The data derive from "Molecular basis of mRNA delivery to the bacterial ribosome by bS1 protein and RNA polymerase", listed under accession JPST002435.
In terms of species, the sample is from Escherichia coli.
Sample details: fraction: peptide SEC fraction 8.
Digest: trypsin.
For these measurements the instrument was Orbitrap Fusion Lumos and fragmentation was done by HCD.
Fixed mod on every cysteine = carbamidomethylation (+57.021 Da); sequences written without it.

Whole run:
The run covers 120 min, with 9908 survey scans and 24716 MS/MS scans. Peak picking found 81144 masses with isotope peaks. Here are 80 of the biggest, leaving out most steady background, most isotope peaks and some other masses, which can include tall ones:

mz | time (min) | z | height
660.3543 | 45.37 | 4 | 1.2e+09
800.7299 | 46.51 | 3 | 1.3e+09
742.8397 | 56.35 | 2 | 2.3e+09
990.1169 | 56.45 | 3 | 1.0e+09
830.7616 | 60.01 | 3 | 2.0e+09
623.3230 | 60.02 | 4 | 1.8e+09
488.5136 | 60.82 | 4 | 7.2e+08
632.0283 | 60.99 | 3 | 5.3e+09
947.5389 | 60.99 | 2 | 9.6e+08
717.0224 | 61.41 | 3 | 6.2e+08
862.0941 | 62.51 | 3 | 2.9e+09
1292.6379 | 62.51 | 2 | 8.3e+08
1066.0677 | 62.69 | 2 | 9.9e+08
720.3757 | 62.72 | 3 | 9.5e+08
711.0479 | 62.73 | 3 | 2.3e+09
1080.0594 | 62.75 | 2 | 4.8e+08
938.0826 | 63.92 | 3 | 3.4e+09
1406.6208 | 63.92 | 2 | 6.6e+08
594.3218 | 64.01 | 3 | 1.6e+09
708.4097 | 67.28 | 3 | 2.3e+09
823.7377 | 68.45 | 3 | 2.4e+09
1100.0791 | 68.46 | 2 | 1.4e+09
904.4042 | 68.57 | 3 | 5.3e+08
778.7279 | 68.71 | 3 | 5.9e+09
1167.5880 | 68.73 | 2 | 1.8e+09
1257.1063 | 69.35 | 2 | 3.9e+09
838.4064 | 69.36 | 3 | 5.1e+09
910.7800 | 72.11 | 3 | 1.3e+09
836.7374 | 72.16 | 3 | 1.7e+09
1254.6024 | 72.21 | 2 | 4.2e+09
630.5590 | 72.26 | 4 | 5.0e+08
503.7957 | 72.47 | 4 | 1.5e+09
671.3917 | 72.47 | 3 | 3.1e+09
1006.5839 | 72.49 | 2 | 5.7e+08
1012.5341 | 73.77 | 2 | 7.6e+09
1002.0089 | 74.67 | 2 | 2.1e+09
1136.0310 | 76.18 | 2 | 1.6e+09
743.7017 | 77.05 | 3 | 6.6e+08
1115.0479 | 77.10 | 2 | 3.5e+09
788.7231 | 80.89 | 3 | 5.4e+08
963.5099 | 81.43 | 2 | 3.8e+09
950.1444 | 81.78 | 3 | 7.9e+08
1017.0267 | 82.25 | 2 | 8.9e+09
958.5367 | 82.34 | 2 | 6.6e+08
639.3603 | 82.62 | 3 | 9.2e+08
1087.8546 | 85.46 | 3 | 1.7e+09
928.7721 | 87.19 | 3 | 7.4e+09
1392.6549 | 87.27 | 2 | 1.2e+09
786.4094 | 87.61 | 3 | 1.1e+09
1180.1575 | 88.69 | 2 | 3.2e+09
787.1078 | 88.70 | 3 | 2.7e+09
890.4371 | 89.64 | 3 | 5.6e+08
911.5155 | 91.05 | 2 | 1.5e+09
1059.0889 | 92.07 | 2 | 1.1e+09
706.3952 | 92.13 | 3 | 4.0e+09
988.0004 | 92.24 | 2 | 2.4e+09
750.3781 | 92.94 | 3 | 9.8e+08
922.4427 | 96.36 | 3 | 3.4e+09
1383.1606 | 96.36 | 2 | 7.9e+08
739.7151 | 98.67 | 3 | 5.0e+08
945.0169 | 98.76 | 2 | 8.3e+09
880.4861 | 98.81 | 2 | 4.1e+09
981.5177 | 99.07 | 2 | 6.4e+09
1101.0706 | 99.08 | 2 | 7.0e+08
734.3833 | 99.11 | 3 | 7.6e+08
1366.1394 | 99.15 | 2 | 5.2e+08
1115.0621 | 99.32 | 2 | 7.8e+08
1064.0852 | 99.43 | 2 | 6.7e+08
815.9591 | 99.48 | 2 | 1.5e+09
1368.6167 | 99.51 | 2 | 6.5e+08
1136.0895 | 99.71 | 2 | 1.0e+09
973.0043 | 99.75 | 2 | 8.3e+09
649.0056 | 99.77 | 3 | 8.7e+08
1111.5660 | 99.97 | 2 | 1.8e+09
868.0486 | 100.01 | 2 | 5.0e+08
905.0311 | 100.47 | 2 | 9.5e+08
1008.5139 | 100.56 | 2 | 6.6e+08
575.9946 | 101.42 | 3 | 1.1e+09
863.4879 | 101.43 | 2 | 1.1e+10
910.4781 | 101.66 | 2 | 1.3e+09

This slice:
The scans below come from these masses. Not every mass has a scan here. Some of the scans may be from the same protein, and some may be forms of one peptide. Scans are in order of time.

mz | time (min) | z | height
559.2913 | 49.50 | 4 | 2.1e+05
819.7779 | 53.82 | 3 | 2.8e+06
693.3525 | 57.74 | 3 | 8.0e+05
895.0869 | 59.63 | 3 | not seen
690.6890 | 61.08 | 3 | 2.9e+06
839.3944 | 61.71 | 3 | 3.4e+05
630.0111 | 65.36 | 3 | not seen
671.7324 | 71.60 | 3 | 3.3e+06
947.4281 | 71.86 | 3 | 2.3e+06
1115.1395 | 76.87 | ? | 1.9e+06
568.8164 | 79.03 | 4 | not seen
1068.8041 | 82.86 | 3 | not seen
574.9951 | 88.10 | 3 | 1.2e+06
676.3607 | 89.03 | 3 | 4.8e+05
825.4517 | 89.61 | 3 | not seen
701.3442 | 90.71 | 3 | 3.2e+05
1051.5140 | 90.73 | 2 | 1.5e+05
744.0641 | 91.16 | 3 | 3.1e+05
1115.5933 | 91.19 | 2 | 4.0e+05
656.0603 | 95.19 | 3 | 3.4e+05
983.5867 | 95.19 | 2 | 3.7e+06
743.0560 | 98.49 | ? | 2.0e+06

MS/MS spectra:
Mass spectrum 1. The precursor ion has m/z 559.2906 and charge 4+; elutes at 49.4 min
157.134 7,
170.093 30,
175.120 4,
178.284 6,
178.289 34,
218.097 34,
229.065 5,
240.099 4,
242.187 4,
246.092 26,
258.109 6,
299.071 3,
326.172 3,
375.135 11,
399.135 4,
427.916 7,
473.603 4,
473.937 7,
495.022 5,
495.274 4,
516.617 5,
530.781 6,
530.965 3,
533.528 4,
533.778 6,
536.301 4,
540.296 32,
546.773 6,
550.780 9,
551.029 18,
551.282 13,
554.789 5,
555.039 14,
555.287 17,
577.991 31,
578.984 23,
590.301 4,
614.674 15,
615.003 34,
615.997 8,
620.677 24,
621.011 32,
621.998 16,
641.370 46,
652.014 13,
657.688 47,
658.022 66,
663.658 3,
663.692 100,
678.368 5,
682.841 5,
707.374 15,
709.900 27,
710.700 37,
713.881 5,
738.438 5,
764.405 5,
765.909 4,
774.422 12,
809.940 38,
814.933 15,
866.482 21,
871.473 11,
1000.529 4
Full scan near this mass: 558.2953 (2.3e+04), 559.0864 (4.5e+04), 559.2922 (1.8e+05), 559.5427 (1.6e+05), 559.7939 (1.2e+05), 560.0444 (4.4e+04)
Explained peaks: [(663.692, "y17+++"), (641.370, "y11++"), (809.940, "y14++"), (218.097, "a2"), (540.296, "y14+++"), (621.011, "y16+++ M+1"), (577.991, "y15+++"), (709.900, "y12++"), (246.092, "b2"), (620.677, "y16+++"), (866.482, "y15++"), (555.287, "prec-NH3++++ M+1"), (707.374, "y18+++"), (555.039, "prec-NH3++++"), (774.422, "y13++"), (375.135, "b3"), (473.937, "y12+++ M+1"), (427.916, "y11+++"), (258.109, "internal-EQ"), (530.781, "y18++++"), (516.617, "y13+++"), (554.789, "prec-H2O++++"), (229.065, "b2-NH3"), (175.120, "y1"), (473.603, "y12+++"), (765.909, "y13-NH3++"), (240.099, "internal-EQ-H2O"), (536.301, "y9++")]
Proposed peptides: {"NMEQIAEHPLEENLAALRR": "confident"}
Protein: NAD-dependent dihydropyrimidine dehydrogenase subunit PreA (preA, Q8X643)

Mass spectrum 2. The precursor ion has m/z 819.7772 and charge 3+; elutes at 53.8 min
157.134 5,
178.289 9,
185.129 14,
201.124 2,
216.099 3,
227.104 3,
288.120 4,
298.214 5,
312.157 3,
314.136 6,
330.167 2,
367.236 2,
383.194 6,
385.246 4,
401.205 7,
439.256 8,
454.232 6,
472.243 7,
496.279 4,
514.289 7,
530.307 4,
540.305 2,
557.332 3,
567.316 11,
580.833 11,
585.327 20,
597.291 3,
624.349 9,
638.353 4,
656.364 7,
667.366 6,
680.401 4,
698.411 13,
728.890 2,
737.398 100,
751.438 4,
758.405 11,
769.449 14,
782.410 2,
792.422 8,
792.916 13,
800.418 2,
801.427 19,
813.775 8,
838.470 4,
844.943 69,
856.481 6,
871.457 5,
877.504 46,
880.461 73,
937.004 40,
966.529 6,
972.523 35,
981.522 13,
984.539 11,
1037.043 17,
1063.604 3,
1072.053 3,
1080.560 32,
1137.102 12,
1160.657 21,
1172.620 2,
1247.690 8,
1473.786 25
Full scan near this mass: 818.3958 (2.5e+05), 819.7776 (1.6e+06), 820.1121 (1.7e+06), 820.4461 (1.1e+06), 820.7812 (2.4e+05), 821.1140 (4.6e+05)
Explained peaks: [(737.398, "y13++"), (880.461, "y16++"), (844.943, "y15++"), (877.504, "y7"), (937.004, "y17++"), (972.523, "y18++"), (1080.560, "y20++"), (1473.786, "y13"), (1160.657, "y10"), (585.327, "b6"), (801.427, "y14++"), (1037.043, "y19++"), (769.449, "b8"), (185.129, "b2"), (698.411, "b7"), (792.916, "y14-NH3++"), (1137.102, "y21++"), (984.539, "b10"), (580.833, "y10++"), (567.316, "b6-H2O"), (758.405, "y21+++"), (624.349, "y11++"), (1247.690, "y11"), (439.256, "y7++"), (813.775, "prec-H2O+++"), (792.422, "y14-H2O++"), (401.205, "internal-ALSE"), (514.289, "b5"), (856.481, "b9"), (966.529, "b10-H2O"), (314.136, "internal-PES"), (667.366, "y5"), (157.134, "a2"), (298.214, "b3"), (871.457, "y16-H2O++"), (496.279, "b5-H2O"), (530.307, "y4"), (838.470, "b9-H2O"), (385.246, "b4"), (680.401, "b7-H2O"), (751.438, "b8-H2O"), (288.120, "internal-SEA"), (557.332, "a6"), (597.291, "internal-PESPSV"), (1072.053, "y20-NH3++"), (1063.604, "y9"), (227.104, "internal-PE"), (312.157, "internal-LSE-H2O"), (216.099, "internal-SQ"), (367.236, "b4-H2O"), (1172.620, "y22++"), (201.124, "internal-LS"), (728.890, "y13-NH3++"), (330.167, "internal-LSE")]
Proposed peptides: {"LALSEALASQPESPSVPIHNQIR": "confident"}
Protein: Uncharacterized HTH-type transcriptional regulator YfhH (yfhH, P37767)

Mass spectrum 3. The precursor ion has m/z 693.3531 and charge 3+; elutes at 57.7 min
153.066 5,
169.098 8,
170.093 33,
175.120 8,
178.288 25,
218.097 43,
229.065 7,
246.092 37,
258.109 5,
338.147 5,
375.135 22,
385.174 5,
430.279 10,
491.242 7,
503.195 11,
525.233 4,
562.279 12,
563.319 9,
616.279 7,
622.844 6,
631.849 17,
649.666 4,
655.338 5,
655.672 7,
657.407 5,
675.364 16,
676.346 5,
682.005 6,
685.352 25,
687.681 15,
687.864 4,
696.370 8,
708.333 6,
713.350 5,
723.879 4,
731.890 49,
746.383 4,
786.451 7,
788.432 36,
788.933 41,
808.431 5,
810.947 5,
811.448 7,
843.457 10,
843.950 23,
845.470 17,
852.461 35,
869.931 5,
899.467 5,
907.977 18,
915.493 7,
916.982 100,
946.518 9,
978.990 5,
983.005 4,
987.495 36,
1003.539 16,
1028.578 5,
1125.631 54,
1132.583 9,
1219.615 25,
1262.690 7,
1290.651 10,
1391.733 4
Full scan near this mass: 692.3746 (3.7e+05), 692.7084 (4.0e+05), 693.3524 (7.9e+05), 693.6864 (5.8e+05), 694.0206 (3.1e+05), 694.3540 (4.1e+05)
Against scan 1, the neutral mass is about 156.10 Da lighter. The peaks in common include that scan's b2, b3 and y1. Shifted by that mass, divided by the ion's charge: scan 1's y11++ to 563.319 (y10++ here), y12++ to 631.849 (y11++ here), y13++ to 696.370 (y12++ here), y14++ to 731.890 (y13++ here), y15++ to 788.432 (y14++ here).
Explained peaks: [(916.982, "y16++"), (1125.631, "y10"), (731.890, "y13++"), (218.097, "a2"), (788.933, "y14++ M+1"), (246.092, "b2"), (788.432, "y14++"), (852.461, "y15++"), (843.950, "y15-NH3++"), (375.135, "b3"), (907.977, "y16-H2O++"), (631.849, "y11++"), (687.681, "prec-NH3+++"), (503.195, "b4"), (843.457, "y15-H2O++"), (430.279, "y4"), (563.319, "y10++"), (696.370, "y12++"), (175.120, "y1"), (655.672, "y17+++ M+1"), (786.451, "y7"), (616.279, "b5"), (229.065, "b2-NH3"), (915.493, "y8"), (1262.690, "y11"), (622.844, "y11-H2O++"), (258.109, "internal-EQ"), (655.338, "y17+++"), (338.147, "internal-AEH"), (657.407, "y6"), (1028.578, "y9"), (1391.733, "y12")]
Proposed peptides: {"NMEQIAEHPLEENLAALR": "confident"}
Protein: NAD-dependent dihydropyrimidine dehydrogenase subunit PreA (preA, Q8X643)

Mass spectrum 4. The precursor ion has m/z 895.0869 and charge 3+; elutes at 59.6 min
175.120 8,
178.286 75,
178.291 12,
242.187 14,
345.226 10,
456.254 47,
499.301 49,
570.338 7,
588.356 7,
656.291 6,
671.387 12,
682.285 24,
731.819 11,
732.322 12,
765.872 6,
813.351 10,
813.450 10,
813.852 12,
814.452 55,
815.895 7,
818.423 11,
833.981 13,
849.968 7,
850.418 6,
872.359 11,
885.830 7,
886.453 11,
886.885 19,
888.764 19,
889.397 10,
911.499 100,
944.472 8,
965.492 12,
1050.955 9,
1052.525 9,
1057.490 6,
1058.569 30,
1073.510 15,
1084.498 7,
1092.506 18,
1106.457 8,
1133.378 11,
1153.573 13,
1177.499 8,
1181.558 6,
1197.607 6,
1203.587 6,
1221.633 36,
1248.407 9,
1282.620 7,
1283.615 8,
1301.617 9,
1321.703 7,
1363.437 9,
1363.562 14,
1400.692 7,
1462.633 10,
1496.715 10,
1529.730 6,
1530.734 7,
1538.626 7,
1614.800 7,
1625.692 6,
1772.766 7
Explained peaks: [(911.499, "y8"), (814.452, "y7"), (456.254, "y8++"), (1221.633, "y10"), (1058.569, "y9"), (682.285, "b13++"), (886.885, "b16++"), (1363.562, "b13"), (732.322, "b14++ M+1"), (813.852, "b15++ M+1"), (731.819, "b14++"), (872.359, "b8"), (813.351, "b15++"), (1462.633, "b14"), (175.120, "y1"), (1177.499, "b11"), (1106.457, "b10"), (570.338, "y5-H2O"), (1772.766, "b16"), (1625.692, "b15")]
Proposed peptides: {"YAHDEANAYAAGEVYFPPEIAQTR": "probable"}
Protein: Replication-associated recombination protein A (rarA, P0AAZ6)

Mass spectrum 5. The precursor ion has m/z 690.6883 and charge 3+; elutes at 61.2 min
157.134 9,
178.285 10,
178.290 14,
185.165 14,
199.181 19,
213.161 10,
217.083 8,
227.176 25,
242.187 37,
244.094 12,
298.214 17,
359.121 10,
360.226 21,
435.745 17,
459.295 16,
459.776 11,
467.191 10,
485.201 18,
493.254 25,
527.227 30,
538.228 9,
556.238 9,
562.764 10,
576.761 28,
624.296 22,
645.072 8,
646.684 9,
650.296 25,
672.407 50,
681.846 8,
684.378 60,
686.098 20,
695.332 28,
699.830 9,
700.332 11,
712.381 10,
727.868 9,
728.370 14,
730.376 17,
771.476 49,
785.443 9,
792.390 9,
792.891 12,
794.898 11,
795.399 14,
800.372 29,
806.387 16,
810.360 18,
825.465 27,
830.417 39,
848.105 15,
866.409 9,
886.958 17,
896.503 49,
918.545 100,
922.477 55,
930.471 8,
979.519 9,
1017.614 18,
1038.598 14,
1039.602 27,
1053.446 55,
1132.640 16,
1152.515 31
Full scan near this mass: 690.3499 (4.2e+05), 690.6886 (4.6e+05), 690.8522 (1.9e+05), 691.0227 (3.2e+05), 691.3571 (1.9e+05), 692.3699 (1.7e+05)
Explained peaks: [(918.545, "y9"), (1053.446, "b10"), (672.407, "y7"), (771.476, "y8"), (1152.515, "b11"), (527.227, "b10++"), (576.761, "b11++"), (695.332, "b7"), (650.296, "b12++"), (493.254, "b5"), (624.296, "b6"), (360.226, "y4"), (810.360, "b8"), (1017.614, "y10"), (459.295, "y5"), (806.387, "b15++"), (1132.640, "y11"), (244.094, "internal-DQ"), (459.776, "y9++"), (700.332, "b13++ M+1"), (359.121, "internal-DQD"), (699.830, "b13++")]
Proposed peptides: {"HGGLQMADQDVFVNVVGGVK": "confident"}
Protein: DNA repair protein RadA (radA, P24554)

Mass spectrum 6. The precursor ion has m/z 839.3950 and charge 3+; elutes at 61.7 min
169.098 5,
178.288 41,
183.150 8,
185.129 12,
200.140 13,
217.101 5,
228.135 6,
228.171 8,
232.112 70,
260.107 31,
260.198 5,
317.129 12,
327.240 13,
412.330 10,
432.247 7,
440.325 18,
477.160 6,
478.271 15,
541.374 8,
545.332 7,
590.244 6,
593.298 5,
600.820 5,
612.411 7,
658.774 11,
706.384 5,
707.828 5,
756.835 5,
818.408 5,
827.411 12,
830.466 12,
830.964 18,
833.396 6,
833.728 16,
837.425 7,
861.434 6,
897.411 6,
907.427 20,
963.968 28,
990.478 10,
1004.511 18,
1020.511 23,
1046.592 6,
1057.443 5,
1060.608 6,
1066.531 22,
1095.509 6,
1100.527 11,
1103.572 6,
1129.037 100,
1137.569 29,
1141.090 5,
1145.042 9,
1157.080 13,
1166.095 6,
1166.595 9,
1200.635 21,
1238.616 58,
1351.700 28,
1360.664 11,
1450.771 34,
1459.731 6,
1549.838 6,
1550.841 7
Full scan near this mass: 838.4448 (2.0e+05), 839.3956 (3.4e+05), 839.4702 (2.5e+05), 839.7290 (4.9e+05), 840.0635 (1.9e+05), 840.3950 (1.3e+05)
Explained peaks: [(1129.037, "y20++"), (232.112, "a2"), (260.107, "b2"), (963.968, "y17++"), (1020.511, "y18++"), (1200.635, "y11"), (907.427, "y16++"), (1004.511, "y9"), (833.728, "prec-H2O+++ M+1"), (317.129, "b3"), (827.411, "y15++"), (658.774, "b11++"), (1360.664, "y12"), (1100.527, "y19++"), (228.171, "y2-H2O"), (545.332, "y5"), (432.247, "y4"), (1103.572, "y10"), (833.396, "prec-H2O+++"), (1459.731, "y13"), (477.160, "b4"), (590.244, "b5"), (600.820, "y11++"), (1057.443, "b9"), (818.408, "y15-H2O++"), (756.835, "b13++")]
Proposed peptides: {"CVGCLLCGHVCPVGCIELGEVK": "confident"}
Protein: NAD-dependent dihydropyrimidine dehydrogenase subunit PreA (preA, Q8X643)

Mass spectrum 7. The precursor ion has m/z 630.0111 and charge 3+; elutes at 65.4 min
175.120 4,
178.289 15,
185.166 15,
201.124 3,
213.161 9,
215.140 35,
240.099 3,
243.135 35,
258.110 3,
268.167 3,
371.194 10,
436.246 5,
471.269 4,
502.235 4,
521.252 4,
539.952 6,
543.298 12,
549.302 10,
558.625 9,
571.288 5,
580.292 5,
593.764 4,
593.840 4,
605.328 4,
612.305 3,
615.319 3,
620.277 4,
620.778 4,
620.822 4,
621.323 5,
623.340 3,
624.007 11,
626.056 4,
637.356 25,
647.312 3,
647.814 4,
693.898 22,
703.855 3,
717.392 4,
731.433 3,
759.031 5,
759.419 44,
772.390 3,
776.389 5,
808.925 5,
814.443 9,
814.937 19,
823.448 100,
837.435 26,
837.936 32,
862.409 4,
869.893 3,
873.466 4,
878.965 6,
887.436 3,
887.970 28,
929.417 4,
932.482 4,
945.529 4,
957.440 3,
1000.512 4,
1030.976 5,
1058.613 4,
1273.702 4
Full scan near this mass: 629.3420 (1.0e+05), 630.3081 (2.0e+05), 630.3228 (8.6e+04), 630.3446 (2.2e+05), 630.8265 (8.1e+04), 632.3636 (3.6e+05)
Explained peaks: [(823.448, "y14++"), (759.419, "y13++"), (243.135, "b2"), (215.140, "a2"), (887.970, "y15++"), (637.356, "y11++"), (693.898, "y12++"), (814.937, "y14-NH3++"), (624.007, "prec-H2O+++"), (371.194, "b3"), (549.302, "y14+++"), (814.443, "y14-H2O++"), (878.965, "y15-H2O++"), (1058.613, "y9"), (945.529, "y8"), (1273.702, "y11"), (593.840, "y10++"), (502.235, "b4"), (258.110, "internal-EQ"), (240.099, "internal-EQ-H2O"), (772.390, "b13++"), (201.124, "internal-IS"), (615.319, "b5")]
Proposed peptides: {"LEQMISQIDKLEDVVK": "confident"}
Protein: Acetolactate synthase isozyme 1 small subunit (ilvN, P0ADG0)

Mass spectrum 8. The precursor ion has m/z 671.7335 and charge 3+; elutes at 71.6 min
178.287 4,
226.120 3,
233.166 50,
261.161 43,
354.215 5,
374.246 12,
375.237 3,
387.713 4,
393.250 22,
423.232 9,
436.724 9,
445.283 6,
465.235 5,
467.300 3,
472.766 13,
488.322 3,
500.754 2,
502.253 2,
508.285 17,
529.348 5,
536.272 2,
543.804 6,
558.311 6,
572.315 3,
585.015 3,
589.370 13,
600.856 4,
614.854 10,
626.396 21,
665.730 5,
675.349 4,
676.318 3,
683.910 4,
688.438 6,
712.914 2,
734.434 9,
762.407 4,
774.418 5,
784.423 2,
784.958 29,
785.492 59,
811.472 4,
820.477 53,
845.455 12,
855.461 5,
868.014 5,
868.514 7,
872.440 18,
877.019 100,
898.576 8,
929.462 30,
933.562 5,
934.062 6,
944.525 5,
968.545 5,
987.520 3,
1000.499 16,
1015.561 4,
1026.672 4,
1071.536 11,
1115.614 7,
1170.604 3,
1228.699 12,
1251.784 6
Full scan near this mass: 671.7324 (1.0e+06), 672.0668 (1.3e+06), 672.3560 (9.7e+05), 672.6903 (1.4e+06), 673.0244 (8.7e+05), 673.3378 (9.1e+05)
Explained peaks: [(877.019, "y16++"), (785.492, "y7"), (820.477, "y15++"), (233.166, "a2"), (261.161, "b2"), (784.958, "y14++"), (393.250, "y7++"), (626.396, "y11++"), (589.370, "y5"), (1228.699, "b11"), (374.246, "b3"), (614.854, "b11++"), (734.434, "y13++"), (898.576, "y8"), (1115.614, "b10"), (868.514, "b16-NH3++ M+1"), (558.311, "b10++"), (934.062, "y17++ M+1"), (1251.784, "y11"), (688.438, "y6"), (445.283, "b4"), (354.215, "internal-PQK"), (868.014, "b16-NH3++"), (665.730, "prec-H2O+++"), (933.562, "y17++"), (683.910, "y12++"), (762.407, "b7"), (1026.672, "y9"), (811.472, "b15-NH3++"), (987.520, "b9"), (375.237, "y3"), (585.015, "y16+++"), (226.120, "internal-PQ"), (488.322, "y4"), (467.300, "internal-PQKL"), (712.914, "b13++")]
Proposed peptides: {"FLLATTDPQKLPVTILSR": "confident"}
Protein: DNA polymerase III subunit tau (dnaX, P06710)
Further peaks fit a co-eluting peptide: FGVSAAAAVAVAAGPVEAAEEK (3+), giving b8 675.349, y6 676.318, b9 774.418, b10 845.455, y8 872.440, y9 929.462, b11 944.525, y10 1000.499, b12 1015.561, y11 1071.536, y12 1170.604

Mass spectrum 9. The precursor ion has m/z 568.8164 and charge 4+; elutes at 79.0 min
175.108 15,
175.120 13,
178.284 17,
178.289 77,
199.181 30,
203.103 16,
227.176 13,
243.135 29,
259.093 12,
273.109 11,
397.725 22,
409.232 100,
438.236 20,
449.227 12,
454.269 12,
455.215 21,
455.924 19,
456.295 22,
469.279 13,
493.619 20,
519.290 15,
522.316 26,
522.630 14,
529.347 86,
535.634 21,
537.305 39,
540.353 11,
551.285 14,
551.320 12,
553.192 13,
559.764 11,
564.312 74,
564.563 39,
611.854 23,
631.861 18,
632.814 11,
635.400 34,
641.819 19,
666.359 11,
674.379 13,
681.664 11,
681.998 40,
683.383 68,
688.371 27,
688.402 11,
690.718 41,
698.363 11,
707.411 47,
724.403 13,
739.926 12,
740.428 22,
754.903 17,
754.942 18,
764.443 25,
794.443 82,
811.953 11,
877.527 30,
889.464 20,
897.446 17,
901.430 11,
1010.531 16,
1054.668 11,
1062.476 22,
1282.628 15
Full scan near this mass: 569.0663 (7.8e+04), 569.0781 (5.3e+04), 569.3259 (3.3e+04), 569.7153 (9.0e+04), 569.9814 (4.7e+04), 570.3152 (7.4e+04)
Explained peaks: [(409.232, "y3"), (564.312, "prec-H2O++++"), (690.718, "y17+++"), (564.563, "prec-NH3++++"), (635.400, "y5"), (877.527, "y7"), (522.316, "y4"), (764.443, "y6"), (641.819, "b11++"), (631.861, "y10++"), (897.446, "b8"), (754.903, "b13++"), (1010.531, "b9"), (203.103, "b2"), (175.108, "a2"), (1282.628, "b11"), (724.403, "y18+++"), (175.120, "y1"), (449.227, "b8++"), (551.320, "y9-H2O++"), (632.814, "b11-H2O++"), (698.363, "b12++"), (688.402, "y11++")]
Proposed peptides: {"TTNTHTLQIE(me)EILELLPHR": "possible", "TTNTHTLQIEE(me)ILELLPHR": "possible"}
The doubt is over which residue is modified.
Protein: 3-hydroxyacyl-[acyl-carrier-protein] dehydratase FabZ (fabZ, P0A6Q8)

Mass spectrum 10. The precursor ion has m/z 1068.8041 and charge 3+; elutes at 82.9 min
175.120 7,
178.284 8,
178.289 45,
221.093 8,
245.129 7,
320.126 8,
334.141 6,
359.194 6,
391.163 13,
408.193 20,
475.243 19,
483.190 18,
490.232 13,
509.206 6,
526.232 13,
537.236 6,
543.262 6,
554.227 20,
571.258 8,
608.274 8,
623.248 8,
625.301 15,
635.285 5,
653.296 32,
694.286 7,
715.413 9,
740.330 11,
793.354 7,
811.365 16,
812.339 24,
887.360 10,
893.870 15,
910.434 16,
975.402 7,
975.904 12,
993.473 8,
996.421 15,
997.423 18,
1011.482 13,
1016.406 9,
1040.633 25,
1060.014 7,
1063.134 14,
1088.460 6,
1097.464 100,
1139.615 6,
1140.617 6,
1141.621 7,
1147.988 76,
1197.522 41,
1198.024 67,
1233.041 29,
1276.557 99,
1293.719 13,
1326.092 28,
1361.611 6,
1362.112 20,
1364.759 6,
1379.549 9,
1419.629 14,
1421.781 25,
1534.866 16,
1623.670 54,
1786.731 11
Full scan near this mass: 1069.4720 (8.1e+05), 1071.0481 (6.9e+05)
Explained peaks: [(1097.464, "y16++"), (1276.557, "y20++"), (1147.988, "y17++"), (1198.024, "y18++ M+1"), (1623.670, "y12"), (1197.522, "y18++"), (653.296, "b6"), (1233.041, "y19++"), (1326.092, "y21++"), (812.339, "y12++"), (554.227, "b5"), (408.193, "internal-PFY"), (475.243, "y3"), (483.190, "b4"), (811.365, "b8"), (910.434, "b9"), (893.870, "y13++"), (625.301, "a6"), (1063.134, "prec-NH3+++"), (1011.482, "b10"), (391.163, "internal-GFDA"), (526.232, "a5"), (975.904, "y14++ M+1"), (740.330, "b7"), (1786.731, "y13"), (887.360, "y6"), (1016.406, "y7"), (1379.549, "y10"), (320.126, "internal-GFD"), (608.274, "internal-PFSFE"), (993.473, "b10-H2O"), (571.258, "internal-PFYY"), (221.093, "b2"), (245.129, "internal-PF"), (975.402, "y14++"), (793.354, "b8-H2O"), (175.120, "y1"), (1088.460, "y16-H2O++"), (359.194, "internal-SAVT"), (1361.611, "y22++"), (334.141, "internal-FDA"), (635.285, "b6-H2O")]
Proposed peptides: {"YGFDAVSAVTPFYYPFSFEEHCDHYR": "confident"}
Protein: N-acetylneuraminate lyase (nanA, P0A6L5)

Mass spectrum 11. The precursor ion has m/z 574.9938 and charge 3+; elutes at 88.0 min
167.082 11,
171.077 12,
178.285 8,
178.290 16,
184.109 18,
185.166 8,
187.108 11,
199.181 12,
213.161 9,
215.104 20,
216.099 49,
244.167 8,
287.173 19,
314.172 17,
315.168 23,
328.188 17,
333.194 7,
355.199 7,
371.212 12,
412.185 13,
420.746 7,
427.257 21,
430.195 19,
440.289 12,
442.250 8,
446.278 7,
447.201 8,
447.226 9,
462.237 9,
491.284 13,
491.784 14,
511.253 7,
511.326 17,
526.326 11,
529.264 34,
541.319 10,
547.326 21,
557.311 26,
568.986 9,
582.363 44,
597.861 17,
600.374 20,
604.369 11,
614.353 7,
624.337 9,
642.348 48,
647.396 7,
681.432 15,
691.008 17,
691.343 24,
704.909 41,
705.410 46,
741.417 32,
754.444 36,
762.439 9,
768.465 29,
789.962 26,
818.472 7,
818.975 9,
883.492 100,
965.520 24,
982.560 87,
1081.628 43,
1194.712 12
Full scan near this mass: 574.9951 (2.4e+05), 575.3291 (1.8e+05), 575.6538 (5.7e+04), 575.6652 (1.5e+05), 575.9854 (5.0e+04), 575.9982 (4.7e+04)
Explained peaks: [(883.492, "y9"), (982.560, "y10"), (216.099, "b3"), (642.348, "b7"), (705.410, "y14++ M+1"), (582.363, "y6"), (1081.628, "y11"), (704.909, "y14++"), (754.444, "y15++"), (529.264, "b6"), (741.417, "b8"), (768.465, "y8"), (789.962, "y16++"), (315.168, "b4"), (427.257, "internal-VDVI"), (215.104, "internal-VD"), (430.195, "b5"), (287.173, "a4"), (511.326, "y5"), (597.861, "y12++"), (314.172, "internal-VDV"), (328.188, "internal-DVI"), (681.432, "y7"), (491.784, "y10++"), (412.185, "b5-H2O"), (1194.712, "y12"), (440.289, "y4"), (187.108, "internal-SV"), (541.319, "y11++"), (624.337, "b7-H2O"), (213.161, "internal-VI"), (568.986, "prec-H2O+++"), (818.975, "y17++ M+1"), (185.166, "internal-VI-CO"), (442.250, "y9++"), (244.167, "y2"), (614.353, "a7"), (818.472, "y17++"), (511.253, "b6-H2O"), (647.396, "y13++")]
Proposed peptides: {"SGAVDVIVVDSVAALT(-h2o)PK": "probable"}
Protein: Protein RecA (recA, P0A7G8)

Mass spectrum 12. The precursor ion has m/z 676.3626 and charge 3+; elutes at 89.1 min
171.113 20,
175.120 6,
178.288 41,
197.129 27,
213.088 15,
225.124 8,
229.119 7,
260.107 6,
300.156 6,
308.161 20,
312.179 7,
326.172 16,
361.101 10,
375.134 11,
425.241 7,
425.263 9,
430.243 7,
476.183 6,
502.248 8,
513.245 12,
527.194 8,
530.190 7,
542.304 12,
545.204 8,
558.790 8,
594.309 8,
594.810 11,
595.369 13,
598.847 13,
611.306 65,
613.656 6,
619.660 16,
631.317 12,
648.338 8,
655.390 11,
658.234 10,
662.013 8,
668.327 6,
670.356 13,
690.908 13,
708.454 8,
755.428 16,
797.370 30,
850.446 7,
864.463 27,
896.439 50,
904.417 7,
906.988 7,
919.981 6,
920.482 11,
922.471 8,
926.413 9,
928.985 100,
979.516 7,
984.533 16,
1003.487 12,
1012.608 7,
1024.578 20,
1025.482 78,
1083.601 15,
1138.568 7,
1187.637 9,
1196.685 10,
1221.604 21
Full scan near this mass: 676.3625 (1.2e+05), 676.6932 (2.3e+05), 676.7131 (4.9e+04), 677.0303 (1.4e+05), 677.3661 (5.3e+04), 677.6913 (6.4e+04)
Explained peaks: [(928.985, "y15++"), (864.463, "y14++"), (171.113, "b2"), (619.660, "y15+++"), (984.533, "y8"), (755.428, "y13++"), (1083.601, "y9"), (595.369, "y5"), (690.908, "y12++"), (598.847, "y10++"), (670.356, "prec-H2O+++"), (542.304, "y9++"), (655.390, "y11++"), (920.482, "y15-H2O++ M+1"), (1196.685, "y10"), (425.263, "y3"), (708.454, "y6"), (312.179, "y2"), (919.981, "y15-H2O++"), (175.120, "y1"), (300.156, "b3")]
Proposed peptides: {"GIEW(diox)EALLVEM(ox)LGLLHR": "probable"}
Protein: DNA polymerase III subunit tau (dnaX, P06710)

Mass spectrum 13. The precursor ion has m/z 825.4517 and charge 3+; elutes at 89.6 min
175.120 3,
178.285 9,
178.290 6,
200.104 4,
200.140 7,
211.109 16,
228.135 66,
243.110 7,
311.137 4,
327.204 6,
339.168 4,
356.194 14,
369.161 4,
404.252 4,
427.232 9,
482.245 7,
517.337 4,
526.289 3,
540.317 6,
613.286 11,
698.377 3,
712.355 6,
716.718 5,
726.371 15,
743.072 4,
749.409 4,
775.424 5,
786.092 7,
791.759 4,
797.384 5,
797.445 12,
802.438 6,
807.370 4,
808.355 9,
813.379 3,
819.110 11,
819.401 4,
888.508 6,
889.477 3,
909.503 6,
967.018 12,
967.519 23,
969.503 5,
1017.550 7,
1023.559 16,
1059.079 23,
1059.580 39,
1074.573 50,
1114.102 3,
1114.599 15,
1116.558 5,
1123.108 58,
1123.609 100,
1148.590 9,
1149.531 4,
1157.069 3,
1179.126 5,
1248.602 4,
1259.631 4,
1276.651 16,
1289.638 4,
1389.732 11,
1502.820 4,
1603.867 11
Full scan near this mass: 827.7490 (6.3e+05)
Explained peaks: [(228.135, "b2"), (1074.573, "y21++"), (211.109, "b2-NH3"), (200.140, "a2"), (327.204, "b3"), (716.718, "y21+++"), (969.503, "y19++"), (1289.638, "y13"), (889.477, "y9"), (175.120, "y1")]
Proposed peptides: {"LNVPIGEILHVGDDLTTDVGGAIR": "probable"}
Protein: 5-amino-6-(5-phospho-D-ribitylamino)uracil phosphatase YigB (yigB, P0ADP0)
Further peaks fit a co-eluting peptide: VQQAIDTITLLQMEIEELKEK (3+), giving b3 356.194, y3 404.252, b4 427.232, y4 517.337, b5 540.317, y6 775.424, y7 888.508, y8 1017.550, y9 1148.590, y10 1276.651, y11 1389.732, y12 1502.820, y13 1603.867

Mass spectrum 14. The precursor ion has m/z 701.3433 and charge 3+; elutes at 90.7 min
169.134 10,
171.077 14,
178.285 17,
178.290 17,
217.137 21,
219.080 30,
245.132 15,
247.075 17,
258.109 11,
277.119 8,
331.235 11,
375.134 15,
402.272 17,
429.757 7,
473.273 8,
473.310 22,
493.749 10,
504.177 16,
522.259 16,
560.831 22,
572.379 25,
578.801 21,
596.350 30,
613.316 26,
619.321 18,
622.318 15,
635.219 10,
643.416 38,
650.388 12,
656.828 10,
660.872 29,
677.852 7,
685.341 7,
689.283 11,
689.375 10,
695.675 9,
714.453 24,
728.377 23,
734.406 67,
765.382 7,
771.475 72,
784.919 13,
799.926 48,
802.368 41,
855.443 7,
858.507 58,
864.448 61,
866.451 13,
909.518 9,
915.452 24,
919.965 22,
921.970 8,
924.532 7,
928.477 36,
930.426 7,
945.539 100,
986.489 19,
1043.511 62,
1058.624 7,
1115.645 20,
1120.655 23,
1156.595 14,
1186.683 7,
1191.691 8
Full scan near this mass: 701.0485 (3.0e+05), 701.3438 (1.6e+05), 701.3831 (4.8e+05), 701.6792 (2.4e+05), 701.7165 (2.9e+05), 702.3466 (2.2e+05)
Explained peaks: [(734.406, "y12++"), (864.448, "y14++"), (799.926, "y13++"), (928.477, "y15++"), (596.350, "y10++"), (219.080, "a2"), (660.872, "y11++"), (1120.655, "y9"), (560.831, "y9++"), (919.965, "y15-NH3++"), (619.321, "y15+++"), (247.075, "b2"), (504.177, "b4"), (375.134, "b3"), (635.219, "b5"), (1191.691, "y10"), (855.443, "y14-H2O++"), (924.532, "y7")]
Proposed peptides: {"DMQEMFEAPVHLELWVK": "confident"}
Protein: GTPase Era (era, P58070)
Further peaks fit a co-eluting peptide: LMEEEGILAGISSGAAVAAALK (3+), giving b2 245.132, y3 331.235, y4 402.272, y5 473.310, y6 572.379, y7 643.416, b6 689.283, y8 714.453, y9 771.475, b7 802.368, y10 858.507, b8 915.452, y11 945.539, b9 986.489, b10 1043.511, y12 1058.624, y13 1115.645, b11 1156.595, y14 1186.683

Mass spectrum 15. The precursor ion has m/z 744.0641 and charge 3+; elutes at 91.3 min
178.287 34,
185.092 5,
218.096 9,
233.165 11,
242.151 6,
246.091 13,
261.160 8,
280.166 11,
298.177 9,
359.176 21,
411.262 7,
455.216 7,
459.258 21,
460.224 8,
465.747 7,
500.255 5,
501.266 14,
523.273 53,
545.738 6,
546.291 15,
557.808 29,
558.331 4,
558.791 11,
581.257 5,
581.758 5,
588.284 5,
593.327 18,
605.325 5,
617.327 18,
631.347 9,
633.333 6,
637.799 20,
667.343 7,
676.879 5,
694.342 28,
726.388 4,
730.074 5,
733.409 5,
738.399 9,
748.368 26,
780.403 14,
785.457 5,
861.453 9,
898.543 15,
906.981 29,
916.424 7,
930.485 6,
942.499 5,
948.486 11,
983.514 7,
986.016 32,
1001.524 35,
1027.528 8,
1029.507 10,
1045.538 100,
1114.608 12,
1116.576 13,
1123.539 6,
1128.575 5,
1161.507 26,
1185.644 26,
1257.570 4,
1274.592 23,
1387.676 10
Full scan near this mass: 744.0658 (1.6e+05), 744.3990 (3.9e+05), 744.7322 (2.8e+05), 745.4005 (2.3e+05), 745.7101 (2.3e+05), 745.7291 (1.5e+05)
Explained peaks: [(1045.538, "y10"), (523.273, "y10++"), (1001.524, "b9"), (986.016, "y19-H2O++"), (748.368, "y7"), (1185.644, "b11"), (459.258, "y4"), (617.327, "y6"), (546.291, "y5"), (1116.576, "y11"), (1114.608, "b10"), (280.166, "internal-PSL-H2O"), (558.791, "y11++"), (948.486, "y9"), (861.453, "y8"), (298.177, "internal-PSL"), (1027.528, "y10-H2O"), (983.514, "b9-H2O"), (930.485, "b8"), (242.151, "b2"), (500.255, "internal-PSLMA"), (185.092, "internal-PS")]
Proposed peptides: {"QLIWQGFGALAPSLMASPSQK": "confident"}
Protein: Transcriptional repressor PaaX (paaX, P76086)

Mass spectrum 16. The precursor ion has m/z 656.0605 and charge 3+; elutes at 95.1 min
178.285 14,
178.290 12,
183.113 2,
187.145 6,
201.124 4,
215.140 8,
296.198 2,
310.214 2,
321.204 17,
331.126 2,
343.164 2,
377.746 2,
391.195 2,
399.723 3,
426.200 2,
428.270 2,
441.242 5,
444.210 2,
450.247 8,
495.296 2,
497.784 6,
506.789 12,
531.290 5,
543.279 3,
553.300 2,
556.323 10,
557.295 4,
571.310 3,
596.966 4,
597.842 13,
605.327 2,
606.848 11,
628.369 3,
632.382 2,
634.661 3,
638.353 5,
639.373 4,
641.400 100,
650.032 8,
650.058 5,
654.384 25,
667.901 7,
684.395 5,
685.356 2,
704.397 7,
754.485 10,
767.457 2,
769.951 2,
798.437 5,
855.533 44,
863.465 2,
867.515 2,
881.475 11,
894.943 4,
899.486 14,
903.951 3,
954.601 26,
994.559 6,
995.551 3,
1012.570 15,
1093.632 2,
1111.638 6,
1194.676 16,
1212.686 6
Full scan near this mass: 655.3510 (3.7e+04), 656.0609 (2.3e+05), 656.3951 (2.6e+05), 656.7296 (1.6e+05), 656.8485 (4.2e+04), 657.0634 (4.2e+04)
Explained peaks: [(641.400, "y7"), (855.533, "y9"), (954.601, "y10"), (321.204, "y7++"), (1194.676, "b11-H2O"), (1012.570, "b9"), (899.486, "b8"), (881.475, "b8-H2O"), (754.485, "y8"), (215.140, "b2"), (1212.686, "b11"), (994.559, "b9-H2O"), (1111.638, "b10"), (187.145, "a2"), (650.058, "prec-H2O+++"), (684.395, "b6"), (798.437, "b7"), (201.124, "internal-VT"), (995.551, "b9-NH3"), (571.310, "b5"), (310.214, "b3-H2O"), (867.515, "y17-H2O++"), (553.300, "b5-H2O"), (183.113, "internal-VT-H2O"), (428.270, "y9++"), (377.746, "y8++"), (1093.632, "b10-H2O"), (495.296, "internal-PGVGAL")]
Proposed peptides: {"LTLDQINTLVTLPGVGALK": "confident"}
Protein: N-acetylneuraminate lyase (nanA, P0A6L5)

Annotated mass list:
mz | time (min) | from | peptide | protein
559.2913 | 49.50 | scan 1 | NMEQIAEHPLEENLAALRR | preA
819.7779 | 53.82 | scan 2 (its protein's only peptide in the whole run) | LALSEALASQPESPSVPIHNQIR | yfhH (rests on one peptide)
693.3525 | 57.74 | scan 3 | NMEQIAEHPLEENLAALR | preA
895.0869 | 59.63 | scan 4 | YAHDEANAYAAGEVYFPPEIAQTR | rarA
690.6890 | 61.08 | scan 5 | HGGLQMADQDVFVNVVGGVK | radA
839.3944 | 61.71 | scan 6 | CVGCLLCGHVCPVGCIELGEVK | preA
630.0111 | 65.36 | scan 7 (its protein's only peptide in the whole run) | LEQMISQIDKLEDVVK | ilvN (rests on one peptide)
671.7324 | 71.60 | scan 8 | FLLATTDPQKLPVTILSR | dnaX
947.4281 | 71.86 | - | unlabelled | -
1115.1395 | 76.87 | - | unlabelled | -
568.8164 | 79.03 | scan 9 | TTNTHTLQIE(me)EILELLPHR (site uncertain) | fabZ
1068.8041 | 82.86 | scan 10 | YGFDAVSAVTPFYYPFSFEEHCDHYR | nanA
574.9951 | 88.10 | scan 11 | SGAVDVIVVDSVAALT(-h2o)PK | recA
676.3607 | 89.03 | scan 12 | GIEW(diox)EALLVEM(ox)LGLLHR | dnaX
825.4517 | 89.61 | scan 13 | LNVPIGEILHVGDDLTTDVGGAIR | yigB
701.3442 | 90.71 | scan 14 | DMQEMFEAPVHLELWVK | era
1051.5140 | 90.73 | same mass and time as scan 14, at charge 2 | DMQEMFEAPVHLELWVK | era
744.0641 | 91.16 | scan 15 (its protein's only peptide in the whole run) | QLIWQGFGALAPSLMASPSQK | paaX (rests on one peptide)
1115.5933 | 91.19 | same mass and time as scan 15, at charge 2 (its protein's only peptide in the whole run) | QLIWQGFGALAPSLMASPSQK | paaX (rests on one peptide)
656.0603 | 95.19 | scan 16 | LTLDQINTLVTLPGVGALK | nanA
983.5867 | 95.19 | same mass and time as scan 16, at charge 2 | LTLDQINTLVTLPGVGALK | nanA
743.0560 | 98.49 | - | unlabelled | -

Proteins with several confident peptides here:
- Scans 1, 3 and 6: 3 peptides of NAD-dependent dihydropyrimidine dehydrogenase subunit PreA (preA, Q8X643). These scans cover residues 76-94 and 378-399 of its 411 residues.
- Scans 8 and 12: 2 peptides of DNA polymerase III subunit tau (dnaX, P06710). These scans cover residues 152-169 and 275-291 of its 643 residues.
- Scans 10 and 16: 2 peptides of N-acetylneuraminate lyase (nanA, P0A6L5). These scans cover residues 98-123 and 147-165 of its 297 residues.